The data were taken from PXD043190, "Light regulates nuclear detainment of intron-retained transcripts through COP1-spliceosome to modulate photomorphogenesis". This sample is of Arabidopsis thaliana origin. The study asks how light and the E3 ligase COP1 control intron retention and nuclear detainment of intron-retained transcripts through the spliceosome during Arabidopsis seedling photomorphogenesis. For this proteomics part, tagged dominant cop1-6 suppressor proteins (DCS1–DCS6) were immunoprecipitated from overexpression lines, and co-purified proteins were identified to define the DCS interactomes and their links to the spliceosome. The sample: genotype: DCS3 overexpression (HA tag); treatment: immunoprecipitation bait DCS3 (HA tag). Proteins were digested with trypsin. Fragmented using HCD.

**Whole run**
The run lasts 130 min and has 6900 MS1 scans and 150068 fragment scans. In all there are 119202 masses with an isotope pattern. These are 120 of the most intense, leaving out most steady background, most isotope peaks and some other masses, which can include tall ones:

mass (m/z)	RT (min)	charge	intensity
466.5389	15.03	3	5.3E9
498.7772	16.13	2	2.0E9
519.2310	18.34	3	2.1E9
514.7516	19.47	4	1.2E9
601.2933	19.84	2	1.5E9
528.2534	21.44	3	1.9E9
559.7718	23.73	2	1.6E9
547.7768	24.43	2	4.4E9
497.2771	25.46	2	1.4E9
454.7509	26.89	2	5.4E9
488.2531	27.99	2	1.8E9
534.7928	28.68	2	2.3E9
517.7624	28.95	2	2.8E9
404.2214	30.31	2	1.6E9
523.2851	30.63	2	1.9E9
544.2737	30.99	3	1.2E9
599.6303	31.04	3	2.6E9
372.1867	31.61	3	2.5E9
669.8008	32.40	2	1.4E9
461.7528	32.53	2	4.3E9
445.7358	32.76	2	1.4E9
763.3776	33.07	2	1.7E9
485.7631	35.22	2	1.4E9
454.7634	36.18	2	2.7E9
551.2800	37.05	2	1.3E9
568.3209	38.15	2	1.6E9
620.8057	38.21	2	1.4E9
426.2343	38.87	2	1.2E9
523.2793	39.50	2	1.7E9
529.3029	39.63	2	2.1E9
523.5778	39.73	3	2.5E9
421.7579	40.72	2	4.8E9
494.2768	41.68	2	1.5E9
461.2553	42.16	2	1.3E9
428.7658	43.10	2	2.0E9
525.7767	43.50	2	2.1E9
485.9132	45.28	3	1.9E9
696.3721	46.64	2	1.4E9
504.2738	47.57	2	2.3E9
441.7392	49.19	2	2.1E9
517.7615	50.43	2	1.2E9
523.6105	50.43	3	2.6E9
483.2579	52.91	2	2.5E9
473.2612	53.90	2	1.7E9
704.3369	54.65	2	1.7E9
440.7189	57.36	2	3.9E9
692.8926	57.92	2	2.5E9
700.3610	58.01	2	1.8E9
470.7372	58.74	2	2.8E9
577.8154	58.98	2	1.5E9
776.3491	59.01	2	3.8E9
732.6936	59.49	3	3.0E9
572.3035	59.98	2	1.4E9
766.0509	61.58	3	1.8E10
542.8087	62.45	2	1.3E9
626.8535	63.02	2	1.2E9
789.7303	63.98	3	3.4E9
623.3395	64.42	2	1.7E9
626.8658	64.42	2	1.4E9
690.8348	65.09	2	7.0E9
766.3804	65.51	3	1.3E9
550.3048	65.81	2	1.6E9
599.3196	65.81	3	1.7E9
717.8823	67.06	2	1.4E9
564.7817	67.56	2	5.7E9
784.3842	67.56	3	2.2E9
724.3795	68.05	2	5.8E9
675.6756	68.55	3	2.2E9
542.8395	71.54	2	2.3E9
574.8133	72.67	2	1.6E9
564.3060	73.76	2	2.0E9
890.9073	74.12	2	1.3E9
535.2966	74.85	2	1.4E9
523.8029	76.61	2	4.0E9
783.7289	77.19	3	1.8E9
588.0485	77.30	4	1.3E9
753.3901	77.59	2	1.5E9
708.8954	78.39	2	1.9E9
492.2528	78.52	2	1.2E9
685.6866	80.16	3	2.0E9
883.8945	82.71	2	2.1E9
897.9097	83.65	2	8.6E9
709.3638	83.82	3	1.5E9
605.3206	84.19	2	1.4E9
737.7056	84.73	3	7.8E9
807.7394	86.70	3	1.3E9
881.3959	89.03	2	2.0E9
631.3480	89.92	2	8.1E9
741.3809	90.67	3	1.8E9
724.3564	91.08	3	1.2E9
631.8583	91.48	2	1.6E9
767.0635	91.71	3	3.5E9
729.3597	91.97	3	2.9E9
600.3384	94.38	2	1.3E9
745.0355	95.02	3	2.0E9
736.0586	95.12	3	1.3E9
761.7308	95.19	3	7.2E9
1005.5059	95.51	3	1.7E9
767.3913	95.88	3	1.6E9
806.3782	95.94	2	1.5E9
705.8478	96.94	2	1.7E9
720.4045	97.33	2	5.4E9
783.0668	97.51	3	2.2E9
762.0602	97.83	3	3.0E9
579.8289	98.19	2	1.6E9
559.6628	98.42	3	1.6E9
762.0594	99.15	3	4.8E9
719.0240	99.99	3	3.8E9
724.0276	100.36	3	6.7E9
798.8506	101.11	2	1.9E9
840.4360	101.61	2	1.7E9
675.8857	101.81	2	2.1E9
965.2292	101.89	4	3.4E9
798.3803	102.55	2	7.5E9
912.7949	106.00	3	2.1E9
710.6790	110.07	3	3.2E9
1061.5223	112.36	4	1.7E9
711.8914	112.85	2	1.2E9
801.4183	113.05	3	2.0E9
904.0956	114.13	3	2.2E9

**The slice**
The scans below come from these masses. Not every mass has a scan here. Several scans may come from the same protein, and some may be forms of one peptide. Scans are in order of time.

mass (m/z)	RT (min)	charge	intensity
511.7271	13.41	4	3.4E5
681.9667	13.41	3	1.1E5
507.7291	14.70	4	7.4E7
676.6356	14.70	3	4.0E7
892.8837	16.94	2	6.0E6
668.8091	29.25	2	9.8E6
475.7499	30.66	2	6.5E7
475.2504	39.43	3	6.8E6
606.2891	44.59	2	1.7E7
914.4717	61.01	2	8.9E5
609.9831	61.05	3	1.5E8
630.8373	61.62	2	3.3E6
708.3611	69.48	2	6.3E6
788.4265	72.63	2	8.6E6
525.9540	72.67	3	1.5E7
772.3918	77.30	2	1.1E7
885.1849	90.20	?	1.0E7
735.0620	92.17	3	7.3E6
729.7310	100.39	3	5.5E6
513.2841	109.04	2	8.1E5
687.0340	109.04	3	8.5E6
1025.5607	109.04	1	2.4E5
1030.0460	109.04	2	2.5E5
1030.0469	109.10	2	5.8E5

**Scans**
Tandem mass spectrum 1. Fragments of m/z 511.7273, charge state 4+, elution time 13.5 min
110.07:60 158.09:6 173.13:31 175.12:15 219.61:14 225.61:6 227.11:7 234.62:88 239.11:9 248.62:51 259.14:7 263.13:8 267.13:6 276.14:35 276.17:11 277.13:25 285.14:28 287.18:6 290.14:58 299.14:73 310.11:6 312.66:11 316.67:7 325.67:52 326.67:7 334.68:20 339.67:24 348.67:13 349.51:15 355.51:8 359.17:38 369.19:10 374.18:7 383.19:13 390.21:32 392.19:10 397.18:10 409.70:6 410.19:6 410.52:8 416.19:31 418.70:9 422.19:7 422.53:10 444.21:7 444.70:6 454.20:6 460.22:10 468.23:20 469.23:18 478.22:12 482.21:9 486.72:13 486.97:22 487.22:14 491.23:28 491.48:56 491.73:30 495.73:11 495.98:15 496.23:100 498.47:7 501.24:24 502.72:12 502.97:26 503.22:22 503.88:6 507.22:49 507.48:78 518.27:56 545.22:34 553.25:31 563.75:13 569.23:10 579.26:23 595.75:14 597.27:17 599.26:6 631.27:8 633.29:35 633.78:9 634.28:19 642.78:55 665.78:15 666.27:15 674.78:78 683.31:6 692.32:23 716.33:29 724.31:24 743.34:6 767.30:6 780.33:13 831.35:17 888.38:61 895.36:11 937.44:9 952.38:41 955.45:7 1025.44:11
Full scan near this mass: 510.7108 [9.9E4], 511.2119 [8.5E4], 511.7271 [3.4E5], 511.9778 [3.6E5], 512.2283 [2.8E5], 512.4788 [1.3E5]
Best match: SRDHTVSATHGDM(+15.99)DQNTR
Match probability: 99%
Fragment annotation:
ion	m/z
Imm-H	110.07
y1-NH3	158.09
y1	175.12
b2-NH3	227.11
int. HT	239.11
b4++	248.62
y2-NH3	259.14
y2	276.17
b5-H2O++	290.14
b5++	299.14
int. HGD	310.11
b6-H2O++	339.67
b6++	348.67
b3	359.17
b7-H2O++	383.19
y3	390.21
b7++	392.19
int. SATH	397.18
b8-H2O++	418.70
b12+++	422.19
b12+++ M+1	422.53
a4	468.23
b9-H2O++	469.23
precursor-CH4SO++++	495.73
precursor-CH4SO++++ M+1	495.98
b4	496.23
y4-NH3	501.24
precursor-H2O++++	507.22
precursor-NH3++++	507.48
y4	518.27
y9++	545.22
y10-CH4SO++	563.75
b5-H2O	579.26
y10++	595.75
b5	597.27
y11-CH4SO++	599.26
y11++	631.27
y5	633.29
y12-CH4SO++	642.78
y12-H2O++	665.78
y12-H2O++ M+1	666.27
y12++	674.78
y13-CH4SO++	692.32
y6-CH4SO	716.33
y13++	724.31
y6	780.33
y8-CH4SO	888.38
y7	895.36
b9-H2O	937.44
y8	952.38
b9	955.45
y9-CH4SO	1025.44

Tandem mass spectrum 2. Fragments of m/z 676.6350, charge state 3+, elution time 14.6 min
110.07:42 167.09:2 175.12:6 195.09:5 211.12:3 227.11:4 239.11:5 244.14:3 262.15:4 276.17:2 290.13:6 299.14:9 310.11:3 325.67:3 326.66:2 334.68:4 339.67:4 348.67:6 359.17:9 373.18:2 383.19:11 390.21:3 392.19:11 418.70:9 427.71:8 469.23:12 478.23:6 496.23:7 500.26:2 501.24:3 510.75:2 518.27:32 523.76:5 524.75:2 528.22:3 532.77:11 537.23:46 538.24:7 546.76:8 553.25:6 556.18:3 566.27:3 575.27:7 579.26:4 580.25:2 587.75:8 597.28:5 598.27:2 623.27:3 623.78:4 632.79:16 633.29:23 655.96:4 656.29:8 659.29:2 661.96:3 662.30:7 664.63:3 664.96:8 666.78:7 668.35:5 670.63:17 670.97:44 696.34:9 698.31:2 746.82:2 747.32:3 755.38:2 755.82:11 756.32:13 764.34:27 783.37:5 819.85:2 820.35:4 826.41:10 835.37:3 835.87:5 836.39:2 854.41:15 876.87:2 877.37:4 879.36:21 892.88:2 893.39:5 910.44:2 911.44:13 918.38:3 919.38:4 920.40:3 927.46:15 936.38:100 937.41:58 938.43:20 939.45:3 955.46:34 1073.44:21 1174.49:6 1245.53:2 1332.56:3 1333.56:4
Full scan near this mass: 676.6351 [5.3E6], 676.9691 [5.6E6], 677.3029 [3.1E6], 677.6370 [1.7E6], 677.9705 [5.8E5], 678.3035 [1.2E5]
Against scan 1, this peptide measures about 16.00 Da lighter. Recurring here: scan 1's b6++, b7++, b9, y1, y2, y3, y4 and y5. Shifted by that mass, divided by the ion's charge: that scan's y6 to 764.34, y7 to 879.36, y8 to 936.38, y9++ to 537.23, y10++ to 587.75.
Best match: SRDHTVSATHGDMDQNTR
Match probability: 99%
Fragment annotation:
ion	m/z
Imm-H	110.07
int. HG-CO	167.09
y1	175.12
int. HG	195.09
int. HT-CO	211.12
b2-NH3	227.11
int. HT	239.11
b2	244.14
y2	276.17
b5-H2O++	290.13
b5++	299.14
int. HGD	310.11
b6-H2O++	339.67
b6++	348.67
b3	359.17
y3-NH3	373.18
b7-H2O++	383.19
y3	390.21
b7++	392.19
b8-H2O++	418.70
b8++	427.71
b9-H2O++	469.23
b9++	478.23
b4	496.23
y4-H2O	500.26
y4-NH3	501.24
y4	518.27
y9-H2O++	528.22
y9++	537.23
b10++	546.76
b11-H2O++	566.27
b11++	575.27
b5-H2O	579.26
b5-NH3	580.25
y10++	587.75
b5	597.28
y11++	623.27
b12-H2O++	623.78
b12++	632.79
y5	633.29
y12++	666.78
a6	668.35
precursor-H2O+++	670.63
precursor-NH3+++	670.97
b6	696.34
b13++	698.31
b14-H2O++	746.82
y6-NH3	747.32
a7	755.38
b14++	755.82
b14++ M+1	756.32
y6	764.34
b7	783.37
b15++	819.85
b15++ M+1	820.35
a8	826.41
y15++	835.37
y15++ M+1	835.87
b8	854.41
b16++	876.87
b16++ M+1	877.37
y7	879.36
y16++	892.88
y8-H2O	918.38
a9	927.46
y8	936.38
b9-NH3	938.43
b9	955.46
y9	1073.44
y10	1174.49
y11	1245.53
y12	1332.56
y12 M+1	1333.56

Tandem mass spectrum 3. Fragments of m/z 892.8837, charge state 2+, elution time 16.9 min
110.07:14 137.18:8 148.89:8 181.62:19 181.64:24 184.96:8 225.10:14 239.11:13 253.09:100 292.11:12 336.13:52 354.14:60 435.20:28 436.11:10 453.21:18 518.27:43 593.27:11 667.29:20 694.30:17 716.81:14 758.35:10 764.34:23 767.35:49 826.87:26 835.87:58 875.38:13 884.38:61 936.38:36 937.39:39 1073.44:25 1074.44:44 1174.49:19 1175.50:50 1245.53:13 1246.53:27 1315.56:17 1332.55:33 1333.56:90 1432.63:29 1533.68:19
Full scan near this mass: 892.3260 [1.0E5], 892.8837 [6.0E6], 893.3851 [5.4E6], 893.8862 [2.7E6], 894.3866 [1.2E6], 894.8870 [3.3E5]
Against scan 2, the neutral mass is about 243.13 Da lighter. Recurring here: scan 2's y4, y6, y8, y9, y10, y11 and y12. Moved by the same mass: that scan's b4 to 253.09 (b2 here), b5 to 354.14 (b3 here), b6 to 453.21 (b4 here).
Best match: DHTVSATHGDMDQNTR
Match probability: 99%
Fragment annotation:
ion	m/z
Imm-H	110.07
a2	225.10
int. HT	239.11
b2	253.09
b3-H2O	336.13
b3	354.14
b4-H2O	435.20
b4	453.21
y4	518.27
b6-H2O	593.27
y6	764.34
y15-NH3++	826.87
precursor-NH3++	884.38
y8	936.38
y8 M+1	937.39
y9	1073.44
y10	1174.49
y11	1245.53
y12	1332.55

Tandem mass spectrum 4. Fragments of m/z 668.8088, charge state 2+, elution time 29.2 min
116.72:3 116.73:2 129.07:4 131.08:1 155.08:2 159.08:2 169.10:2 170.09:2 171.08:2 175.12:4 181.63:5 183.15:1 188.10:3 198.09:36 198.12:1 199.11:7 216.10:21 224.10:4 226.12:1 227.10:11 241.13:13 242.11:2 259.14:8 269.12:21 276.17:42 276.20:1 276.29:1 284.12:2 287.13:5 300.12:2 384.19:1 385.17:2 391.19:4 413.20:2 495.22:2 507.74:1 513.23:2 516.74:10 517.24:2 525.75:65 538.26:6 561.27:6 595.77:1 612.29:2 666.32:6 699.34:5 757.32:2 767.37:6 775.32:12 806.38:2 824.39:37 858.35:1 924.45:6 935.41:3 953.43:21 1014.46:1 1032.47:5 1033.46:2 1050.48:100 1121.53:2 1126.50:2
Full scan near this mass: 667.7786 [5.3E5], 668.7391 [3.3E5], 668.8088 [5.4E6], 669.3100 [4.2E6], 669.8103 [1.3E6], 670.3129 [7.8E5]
Best match: AGSAPEGTQFDTR
Match probability: 99%
Fragment annotation:
ion	m/z
b2	129.07
int. SA-CO	131.08
int. SA	159.08
int. AP	169.10
y1	175.12
a3	188.10
b3-H2O	198.09
int. PE-CO	199.11
b3	216.10
int. PE	227.10
y2-NH3	259.14
b4-H2O	269.12
y2	276.17
int. PEG	284.12
b4	287.13
b5	384.19
int. SAPE	385.17
y3	391.19
b6-H2O	495.22
b6	513.23
y9-H2O++	516.74
y9-NH3++	517.24
y9++	525.75
y4	538.26
y10++	561.27
y11-H2O++	595.77
y5	666.32
y6	767.37
y7-H2O	806.38
y7	824.39
y8	953.43
y9-H2O	1032.47
y9-NH3	1033.46
y9	1050.48
y10	1121.53

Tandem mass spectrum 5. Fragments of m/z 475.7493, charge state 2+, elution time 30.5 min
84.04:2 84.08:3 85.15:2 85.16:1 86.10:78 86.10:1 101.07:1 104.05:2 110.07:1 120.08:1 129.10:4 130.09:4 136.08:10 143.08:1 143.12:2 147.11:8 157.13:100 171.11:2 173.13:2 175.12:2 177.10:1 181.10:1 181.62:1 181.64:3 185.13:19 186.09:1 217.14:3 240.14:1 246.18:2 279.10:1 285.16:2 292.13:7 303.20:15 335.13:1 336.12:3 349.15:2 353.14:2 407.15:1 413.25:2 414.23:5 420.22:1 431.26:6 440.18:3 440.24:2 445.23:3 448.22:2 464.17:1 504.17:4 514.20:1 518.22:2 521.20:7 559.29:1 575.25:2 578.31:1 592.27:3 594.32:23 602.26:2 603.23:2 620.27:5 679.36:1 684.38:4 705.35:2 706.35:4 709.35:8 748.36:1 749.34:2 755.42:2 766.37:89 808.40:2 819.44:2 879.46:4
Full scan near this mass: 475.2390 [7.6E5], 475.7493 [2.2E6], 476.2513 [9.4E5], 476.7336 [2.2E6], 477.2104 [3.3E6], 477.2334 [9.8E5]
Best match: ALGDYQGVK
Match probability: 99%
Fragment annotation:
ion	m/z
Imm-Q-NH3	84.04
Imm-K-NH3	84.08
Imm-L/I	86.10
Imm-Q	101.07
y1-H2O	129.10
y1-NH3	130.09
Imm-Y	136.08
int. LG-CO	143.12
y1	147.11
a2	157.13
int. LG	171.11
b2	185.13
int. QG	186.09
y2	246.18
int. DY	279.10
int. QGV	285.16
int. YQ	292.13
y3	303.20
int. GDY	336.12
int. YQG	349.15
y4-H2O	413.25
y4-NH3	414.23
y4	431.26
y8++	440.24
int. YQGV	448.22
y5	594.32
y6	709.35
y7-H2O	748.36
y7-NH3	749.34
y7	766.37
y8	879.46

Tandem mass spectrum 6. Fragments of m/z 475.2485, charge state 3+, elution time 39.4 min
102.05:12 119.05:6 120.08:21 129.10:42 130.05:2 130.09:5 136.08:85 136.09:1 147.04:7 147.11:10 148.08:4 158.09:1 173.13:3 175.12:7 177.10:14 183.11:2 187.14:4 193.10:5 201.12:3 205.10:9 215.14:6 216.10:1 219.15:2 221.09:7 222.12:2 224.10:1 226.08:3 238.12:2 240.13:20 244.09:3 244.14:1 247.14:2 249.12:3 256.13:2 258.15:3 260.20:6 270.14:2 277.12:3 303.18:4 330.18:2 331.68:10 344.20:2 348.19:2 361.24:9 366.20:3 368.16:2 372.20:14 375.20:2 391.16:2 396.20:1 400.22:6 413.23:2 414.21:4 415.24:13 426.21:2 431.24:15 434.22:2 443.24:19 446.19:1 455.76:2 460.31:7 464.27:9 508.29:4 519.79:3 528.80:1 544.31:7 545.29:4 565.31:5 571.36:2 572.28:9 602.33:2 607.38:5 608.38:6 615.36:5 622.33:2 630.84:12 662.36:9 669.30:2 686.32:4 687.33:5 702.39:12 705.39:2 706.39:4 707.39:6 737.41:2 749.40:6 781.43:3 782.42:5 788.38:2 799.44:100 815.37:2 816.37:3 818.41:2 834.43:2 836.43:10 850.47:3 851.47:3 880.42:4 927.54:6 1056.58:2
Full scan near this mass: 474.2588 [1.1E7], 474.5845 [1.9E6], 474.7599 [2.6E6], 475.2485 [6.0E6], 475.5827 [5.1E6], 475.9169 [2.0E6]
Best match: YGFEKPSAIQQR
Match probability: 99%
Fragment annotation:
ion	m/z
Imm-E	102.05
Imm-F	120.08
Imm-Y	136.08
y1-NH3	158.09
y1	175.12
int. GF-CO	177.10
a2	193.10
int. GF	205.10
b2	221.09
int. PSA-H2O	238.12
int. FE-CO	249.12
int. PSA	256.13
int. FE	277.12
y2	303.18
b3	368.16
y7++	400.22
y3-H2O	413.23
y3-NH3	414.21
y3	431.24
y8-NH3++	455.76
y8++	464.27
y9-H2O++	519.79
y9++	528.80
y10++	602.33
y5	615.36
y11-NH3++	622.33
y11++	630.84
y6	702.39
y7-H2O	781.43
y7-NH3	782.42
y7	799.44
b8	880.42
y8	927.54
y9	1056.58

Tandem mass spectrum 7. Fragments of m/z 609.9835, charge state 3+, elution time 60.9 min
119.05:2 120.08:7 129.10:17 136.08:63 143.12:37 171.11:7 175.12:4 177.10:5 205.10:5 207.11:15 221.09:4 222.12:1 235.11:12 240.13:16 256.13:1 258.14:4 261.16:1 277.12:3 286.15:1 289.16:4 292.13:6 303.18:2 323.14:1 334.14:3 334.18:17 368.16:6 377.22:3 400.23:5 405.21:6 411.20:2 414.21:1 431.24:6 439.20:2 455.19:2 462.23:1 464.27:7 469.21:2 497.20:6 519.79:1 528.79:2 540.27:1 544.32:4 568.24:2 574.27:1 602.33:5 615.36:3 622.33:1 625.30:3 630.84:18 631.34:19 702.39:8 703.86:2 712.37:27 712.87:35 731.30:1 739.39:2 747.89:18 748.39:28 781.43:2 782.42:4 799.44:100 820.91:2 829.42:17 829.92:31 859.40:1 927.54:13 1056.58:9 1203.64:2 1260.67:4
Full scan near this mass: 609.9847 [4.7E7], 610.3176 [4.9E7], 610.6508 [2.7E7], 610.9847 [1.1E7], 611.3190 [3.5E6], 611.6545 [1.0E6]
Against scan 6, this peptide measures about 404.21 Da heavier. Recurring here: scan 6's y7, y7++, y8, y8++, y9, y9++, y10++ and y11++. Shifted by that mass: scan 6's b2 to 625.30 (b6 here).
Best match: GIYAYGFEKPSAIQQR
Match probability: 99%
Fragment annotation:
ion	m/z
Imm-F	120.08
Imm-Y	136.08
a2	143.12
b2	171.11
y1	175.12
int. GF-CO	177.10
int. GF	205.10
int. YA-CO	207.11
int. YG	221.09
int. YA	235.11
int. EK-H2O	240.13
int. PSA	256.13
int. EK	258.14
int. FE	277.12
y2-NH3	286.15
int. AYG	292.13
y2	303.18
int. GFE	334.14
b3	334.18
int. YGF	368.16
a4	377.22
y7++	400.23
b4	405.21
y3-NH3	414.21
y3	431.24
int. AYGF	439.20
int. YAYG	455.19
int. GFEK	462.23
y8++	464.27
int. YGFE	497.20
y9-H2O++	519.79
y9++	528.79
y4	544.32
y10++	602.33
y5	615.36
y11-NH3++	622.33
b6	625.30
y11++	630.84
y11++ M+1	631.34
y6	702.39
y12-NH3++	703.86
y12++	712.37
y12++ M+1	712.87
y13++	747.89
y13++ M+1	748.39
y7-H2O	781.43
y7-NH3	782.42
y7	799.44
y14-NH3++	820.91
y14++	829.42
y14++ M+1	829.92
y8	927.54
y9	1056.58
y10	1203.64
y11	1260.67

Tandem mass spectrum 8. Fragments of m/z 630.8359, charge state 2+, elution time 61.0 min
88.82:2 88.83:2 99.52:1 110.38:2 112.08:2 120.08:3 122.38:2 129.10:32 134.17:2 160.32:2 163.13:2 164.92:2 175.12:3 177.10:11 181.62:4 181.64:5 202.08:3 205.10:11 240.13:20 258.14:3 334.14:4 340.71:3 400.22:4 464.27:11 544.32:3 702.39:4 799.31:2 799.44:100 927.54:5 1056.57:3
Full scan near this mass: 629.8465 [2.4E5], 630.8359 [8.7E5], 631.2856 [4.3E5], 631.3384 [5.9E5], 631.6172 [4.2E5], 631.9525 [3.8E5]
Relative to scan 6, the neutral mass is about 163.07 Da lighter. Recurring here: scan 6's y1, y6, y7, y7++, y8, y8++ and y9. Shifted by that mass: scan 6's b3 to 205.10 (b2 here).
Best match: GFEKPSAIQQR
Match probability: 99%
Fragment annotation:
ion	m/z
Imm-F	120.08
y1	175.12
a2	177.10
b2	205.10
int. EK-H2O	240.13
int. EK	258.14
b3	334.14
y7++	400.22
y8++	464.27
y4	544.32
y6	702.39
y7	799.44
y8	927.54
y9	1056.57

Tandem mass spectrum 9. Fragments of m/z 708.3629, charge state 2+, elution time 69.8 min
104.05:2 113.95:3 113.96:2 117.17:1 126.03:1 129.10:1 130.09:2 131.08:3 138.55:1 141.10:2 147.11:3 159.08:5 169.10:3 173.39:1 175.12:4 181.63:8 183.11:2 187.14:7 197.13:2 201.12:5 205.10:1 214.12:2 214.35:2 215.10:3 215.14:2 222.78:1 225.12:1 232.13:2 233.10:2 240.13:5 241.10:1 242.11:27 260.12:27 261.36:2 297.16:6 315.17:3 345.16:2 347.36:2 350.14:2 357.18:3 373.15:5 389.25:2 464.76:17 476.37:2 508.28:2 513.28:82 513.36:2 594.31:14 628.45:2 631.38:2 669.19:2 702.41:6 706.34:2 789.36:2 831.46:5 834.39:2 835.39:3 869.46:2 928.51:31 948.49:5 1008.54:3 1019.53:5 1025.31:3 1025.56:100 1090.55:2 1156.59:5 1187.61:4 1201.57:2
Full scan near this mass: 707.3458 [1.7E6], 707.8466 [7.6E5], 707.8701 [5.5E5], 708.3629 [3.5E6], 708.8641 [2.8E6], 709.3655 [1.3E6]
Best match: SATMPPEALEITR
Match probability: 99%
Fragment annotation:
ion	m/z
Imm-M	104.05
a2	131.08
b2	159.08
y1	175.12
int. IT-CO	187.14
int. IT-H2O	197.13
int. TM-CO	205.10
int. IT	215.14
a3	232.13
int. TM	233.10
b3-H2O	242.11
b3	260.12
b4-H2O	373.15
y3	389.25
y8++	464.76
y9++	513.28
y5	631.38
y6	702.41
y7	831.46
y8	928.51
y9	1025.56
y10	1156.59

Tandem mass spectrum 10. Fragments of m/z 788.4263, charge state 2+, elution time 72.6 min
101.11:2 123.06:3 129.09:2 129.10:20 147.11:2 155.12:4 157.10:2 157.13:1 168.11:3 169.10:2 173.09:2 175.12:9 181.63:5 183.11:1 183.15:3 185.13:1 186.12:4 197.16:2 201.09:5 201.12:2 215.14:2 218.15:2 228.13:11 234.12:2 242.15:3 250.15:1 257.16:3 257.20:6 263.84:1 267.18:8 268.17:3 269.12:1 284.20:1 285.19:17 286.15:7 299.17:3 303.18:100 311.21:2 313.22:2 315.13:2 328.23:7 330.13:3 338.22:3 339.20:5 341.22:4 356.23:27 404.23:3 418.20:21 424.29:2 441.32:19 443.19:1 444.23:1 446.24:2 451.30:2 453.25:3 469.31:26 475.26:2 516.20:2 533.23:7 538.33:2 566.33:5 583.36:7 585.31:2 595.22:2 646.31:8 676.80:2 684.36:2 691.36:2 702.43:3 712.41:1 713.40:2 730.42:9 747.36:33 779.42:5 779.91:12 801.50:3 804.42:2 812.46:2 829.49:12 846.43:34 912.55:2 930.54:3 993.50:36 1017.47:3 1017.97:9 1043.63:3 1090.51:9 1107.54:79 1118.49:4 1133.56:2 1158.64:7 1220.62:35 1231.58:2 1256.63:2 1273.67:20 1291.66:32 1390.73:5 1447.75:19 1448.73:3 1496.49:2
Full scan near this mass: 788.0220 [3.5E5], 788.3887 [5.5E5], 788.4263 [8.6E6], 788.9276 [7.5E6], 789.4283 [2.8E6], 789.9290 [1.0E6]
Best match: KGVAINFVTLDDQR
Match probability: 99%
Fragment annotation:
ion	m/z
a1	101.11
int. GV-CO	129.10
int. GV	157.10
int. AI-CO	157.13
b2-H2O	168.11
b2-NH3	169.10
y1	175.12
int. VT-H2O	183.11
int. AI	185.13
b2	186.12
int. VT	201.12
int. TL	215.14
int. IN	228.13
a3	257.20
b3-H2O	267.18
b3-NH3	268.17
int. VAI	284.20
b3	285.19
y2-NH3	286.15
int. AIN	299.17
y2	303.18
a4	328.23
b4-H2O	338.22
b4-NH3	339.20
int. GVAI	341.22
b4	356.23
y3	418.20
a5	441.32
int. AINF	446.24
b5-H2O	451.30
b5	469.31
y4-NH3	516.20
y4	533.23
b6-NH3	566.33
b6	583.36
y5	646.31
a7	702.43
b7-H2O	712.41
b7-NH3	713.40
b7	730.42
y6	747.36
precursor-H2O++	779.42
precursor-NH3++	779.91
a8	801.50
b8	829.49
y7	846.43
b9	930.54
y8	993.50
b10	1043.63
y9-NH3	1090.51
y9	1107.54
b11	1158.64
y10	1220.62
b12	1273.67
y11	1291.66
y12	1390.73
y13	1447.75

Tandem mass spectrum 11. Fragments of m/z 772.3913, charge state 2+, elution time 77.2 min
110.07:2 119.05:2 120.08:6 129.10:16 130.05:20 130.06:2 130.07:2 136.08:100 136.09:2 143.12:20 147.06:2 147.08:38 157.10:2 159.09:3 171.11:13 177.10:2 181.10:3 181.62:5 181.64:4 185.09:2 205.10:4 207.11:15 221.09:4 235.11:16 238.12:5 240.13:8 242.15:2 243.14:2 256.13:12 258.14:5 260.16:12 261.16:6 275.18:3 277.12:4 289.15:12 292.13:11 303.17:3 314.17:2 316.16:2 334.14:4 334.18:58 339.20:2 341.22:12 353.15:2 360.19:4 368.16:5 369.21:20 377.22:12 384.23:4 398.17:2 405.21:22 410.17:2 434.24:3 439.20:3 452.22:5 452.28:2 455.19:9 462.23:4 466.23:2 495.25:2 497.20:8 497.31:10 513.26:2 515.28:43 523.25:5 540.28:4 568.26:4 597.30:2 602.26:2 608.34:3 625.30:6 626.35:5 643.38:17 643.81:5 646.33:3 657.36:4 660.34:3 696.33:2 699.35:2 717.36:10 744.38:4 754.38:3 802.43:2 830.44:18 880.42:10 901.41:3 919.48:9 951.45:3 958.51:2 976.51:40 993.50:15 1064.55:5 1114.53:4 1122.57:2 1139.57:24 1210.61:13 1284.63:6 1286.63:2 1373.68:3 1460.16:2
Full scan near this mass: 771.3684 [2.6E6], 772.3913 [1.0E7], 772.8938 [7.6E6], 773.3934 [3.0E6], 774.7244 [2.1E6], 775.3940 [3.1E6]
Against scan 7, the neutral mass is about 284.16 Da lighter. Recurring here: scan 7's b2, b3, b4 and b6. Moved by the same mass: that scan's y3 to 147.08 (y1 here), y4 to 260.16 (y2 here), y7 to 515.28 (y5 here), y8 to 643.38 (y6 here), y10 to 919.48 (y8 here).
Best match: GIYAYGFEKPSAIQ
Match probability: 99%
Fragment annotation:
ion	m/z
Imm-F	120.08
y1-NH3	130.05
Imm-Y	136.08
a2	143.12
y1	147.08
int. PS-CO	157.10
b2	171.11
int. GF-CO	177.10
int. PS	185.09
int. GF	205.10
int. YA-CO	207.11
int. YG	221.09
int. YA	235.11
int. PSA-H2O	238.12
int. EK-H2O	240.13
y2-H2O	242.15
y2-NH3	243.14
int. PSA	256.13
int. EK	258.14
y2	260.16
int. FE	277.12
int. AYG	292.13
y3-NH3	314.17
b3-H2O	316.16
int. GFE	334.14
b3	334.18
int. YGF	368.16
int. PSAI	369.21
a4	377.22
int. KPSA	384.23
b4	405.21
int. AYGF	439.20
int. YAYG	455.19
int. GFEK	462.23
int. YGFE	497.20
y5	515.28
y11-NH3++	597.30
b6	625.30
y6-NH3	626.35
y6	643.38
b13++	699.35
b8	901.41
y8	919.48
y9	976.51
y10	1139.57
y11	1210.61
b12	1284.63
y12	1373.68

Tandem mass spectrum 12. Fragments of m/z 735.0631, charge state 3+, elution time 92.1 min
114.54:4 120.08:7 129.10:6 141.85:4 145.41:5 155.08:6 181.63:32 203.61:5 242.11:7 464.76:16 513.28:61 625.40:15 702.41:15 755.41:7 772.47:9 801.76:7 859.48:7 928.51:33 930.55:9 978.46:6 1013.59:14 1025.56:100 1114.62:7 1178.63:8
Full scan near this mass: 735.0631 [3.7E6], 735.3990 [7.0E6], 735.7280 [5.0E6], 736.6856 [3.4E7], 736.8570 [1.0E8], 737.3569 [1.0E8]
Relative to scan 9, this peptide measures about 787.46 Da heavier. Shared peaks include scan 9's y6, y8, y8++, y9 and y9++.
Best match: KIQVGVFSATM(+15.99)PPEALEITR
Match probability: 90%
Fragment annotation:
ion	m/z
Imm-F	120.08
y8++	464.76
y9++	513.28
b6	625.40
y6	702.41
b7	772.47
y8	928.51
b9	930.55
b10-H2O	1013.59
y9	1025.56
b11	1178.63

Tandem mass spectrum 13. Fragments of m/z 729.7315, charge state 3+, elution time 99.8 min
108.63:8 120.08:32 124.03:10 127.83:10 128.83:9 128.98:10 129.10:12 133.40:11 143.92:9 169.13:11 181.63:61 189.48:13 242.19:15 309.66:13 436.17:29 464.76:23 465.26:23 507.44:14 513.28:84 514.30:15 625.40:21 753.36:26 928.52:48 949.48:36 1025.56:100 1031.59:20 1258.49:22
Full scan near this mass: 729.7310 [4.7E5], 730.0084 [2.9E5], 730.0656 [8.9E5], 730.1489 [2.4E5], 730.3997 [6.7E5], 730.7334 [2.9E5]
Against scan 12, this peptide measures about 15.99 Da lighter. Shared peaks include that scan's b6, y8, y8++, y9 and y9++.
Best match: KIQVGVFSATMPPEALEITR
Match probability: 60%
Fragment annotation:
ion	m/z
Imm-F	120.08
y8++	464.76
y8++ M+1	465.26
y9++	513.28
b6	625.40
y8	928.52
y9	1025.56
b10	1031.59

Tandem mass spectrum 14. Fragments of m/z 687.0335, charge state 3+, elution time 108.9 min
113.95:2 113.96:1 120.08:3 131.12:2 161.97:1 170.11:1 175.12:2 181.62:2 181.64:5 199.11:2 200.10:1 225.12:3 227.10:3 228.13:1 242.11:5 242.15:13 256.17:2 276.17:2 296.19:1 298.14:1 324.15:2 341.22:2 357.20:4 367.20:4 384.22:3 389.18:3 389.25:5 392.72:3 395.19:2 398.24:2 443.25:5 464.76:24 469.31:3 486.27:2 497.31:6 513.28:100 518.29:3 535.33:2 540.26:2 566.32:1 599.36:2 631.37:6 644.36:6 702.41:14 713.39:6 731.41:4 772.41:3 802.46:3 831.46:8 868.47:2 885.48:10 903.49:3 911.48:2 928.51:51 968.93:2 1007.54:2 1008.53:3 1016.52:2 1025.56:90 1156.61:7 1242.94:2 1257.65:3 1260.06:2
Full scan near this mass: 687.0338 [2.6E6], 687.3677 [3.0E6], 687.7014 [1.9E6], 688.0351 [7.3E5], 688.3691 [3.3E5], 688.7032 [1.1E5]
Relative to scan 9, the neutral mass is about 643.37 Da heavier. Recurring here: scan 9's y5, y6, y7, y8, y8++, y9, y9++ and y10. Moved by the same mass: scan 9's b3 to 903.49 (b9 here).
Best match: IQVGVFSATMPPEALEITR
Match probability: 99%
Fragment annotation:
ion	m/z
Imm-F	120.08
y1	175.12
int. PE-CO	199.11
b2-NH3	225.12
int. PE	227.10
int. QV	228.13
b2	242.15
int. VGV	256.17
y2	276.17
int. PEA	298.14
int. PPE	324.15
b3	341.22
int. QVGV	384.22
y3	389.25
int. PPEA	395.19
b4	398.24
y8++	464.76
a5	469.31
b5	497.31
y9++	513.28
y4	518.29
int. PEALE	540.26
y5	631.37
y6	702.41
b7-H2O	713.39
b7	731.41
y7	831.46
b9-H2O	885.48
b9	903.49
y8-NH3	911.48
y8	928.51
y9-H2O	1007.54
y9-NH3	1008.53
b10-H2O	1016.52
y9	1025.56
y10	1156.61
y11	1257.65

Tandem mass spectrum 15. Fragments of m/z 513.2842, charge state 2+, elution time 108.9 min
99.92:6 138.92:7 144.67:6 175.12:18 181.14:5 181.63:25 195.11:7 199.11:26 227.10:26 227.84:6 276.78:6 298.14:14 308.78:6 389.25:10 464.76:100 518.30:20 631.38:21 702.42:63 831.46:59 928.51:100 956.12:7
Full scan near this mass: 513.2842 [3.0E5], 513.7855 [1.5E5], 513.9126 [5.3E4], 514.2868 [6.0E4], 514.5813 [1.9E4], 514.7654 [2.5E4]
Against scan 9, this peptide measures about 390.16 Da lighter. Shared peaks include that scan's y1, y3, y5, y6, y7, y8 and y8++.
Best match: PPEALEITR
Match probability: 99%
Fragment annotation:
ion	m/z
y1	175.12
b2	195.11
int. PE-CO	199.11
int. PE	227.10
int. PEA	298.14
y3	389.25
y8++	464.76
y4	518.30
y5	631.38
y6	702.42
y7	831.46
y8	928.51

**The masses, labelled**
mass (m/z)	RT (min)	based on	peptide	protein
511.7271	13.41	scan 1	SRDHTVSATHGDM(+15.99)DQNTR	TIF4A-2 (or a close relative)
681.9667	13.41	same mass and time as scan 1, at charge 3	SRDHTVSATHGDM(+15.99)DQNTR	TIF4A-2 (or a close relative)
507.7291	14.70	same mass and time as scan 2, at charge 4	SRDHTVSATHGDMDQNTR	TIF4A-2 (or a close relative)
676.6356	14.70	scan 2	SRDHTVSATHGDMDQNTR	TIF4A-2 (or a close relative)
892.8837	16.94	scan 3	DHTVSATHGDMDQNTR	TIF4A-2 (or a close relative)
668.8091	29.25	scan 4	AGSAPEGTQFDTR	TIF4A-2
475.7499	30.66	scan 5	ALGDYQGVK	TIF4A-2
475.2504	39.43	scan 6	YGFEKPSAIQQR	TIF4A-2 (or a close relative)
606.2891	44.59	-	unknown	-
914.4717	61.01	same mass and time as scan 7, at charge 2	GIYAYGFEKPSAIQQR	TIF4A-2 (or a close relative)
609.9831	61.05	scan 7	GIYAYGFEKPSAIQQR	TIF4A-2 (or a close relative)
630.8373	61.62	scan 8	GFEKPSAIQQR	TIF4A-2 (or a close relative)
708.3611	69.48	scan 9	SATMPPEALEITR	TIF4A-2 (or a close relative)
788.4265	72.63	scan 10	KGVAINFVTLDDQR	TIF4A-2
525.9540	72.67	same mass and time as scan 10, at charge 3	KGVAINFVTLDDQR	TIF4A-2
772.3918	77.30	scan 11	GIYAYGFEKPSAIQ	TIF4A-2 (or a close relative)
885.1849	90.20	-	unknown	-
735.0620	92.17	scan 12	KIQVGVFSATM(+15.99)PPEALEITR	TIF4A-2 (or a close relative)
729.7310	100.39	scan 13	KIQVGVFSATMPPEALEITR (uncertain)	TIF4A-2 (or a close relative), if the peptide is right
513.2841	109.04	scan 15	PPEALEITR	TIF4A-2 (or a close relative)
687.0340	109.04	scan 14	IQVGVFSATMPPEALEITR	TIF4A-2 (or a close relative)
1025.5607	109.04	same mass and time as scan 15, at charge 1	PPEALEITR	TIF4A-2 (or a close relative)
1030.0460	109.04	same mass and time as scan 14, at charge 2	IQVGVFSATMPPEALEITR	TIF4A-2 (or a close relative)
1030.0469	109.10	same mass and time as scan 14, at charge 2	IQVGVFSATMPPEALEITR	TIF4A-2 (or a close relative)

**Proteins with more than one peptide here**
- Scans 1, 2, 3, 4, 5, 6, 7, 8, 9, 10, 11, 12, 14 and 15: 13 peptides of Eukaryotic initiation factor 4A-2 (TIF4A-2, P41377). These scans cover residues 2-14, 53-68, 129-137, 212-231, 300-317 and 375-388 of its 412 residues. 10 of the peptides could also come from a close relative. Scan 13 may belong here too.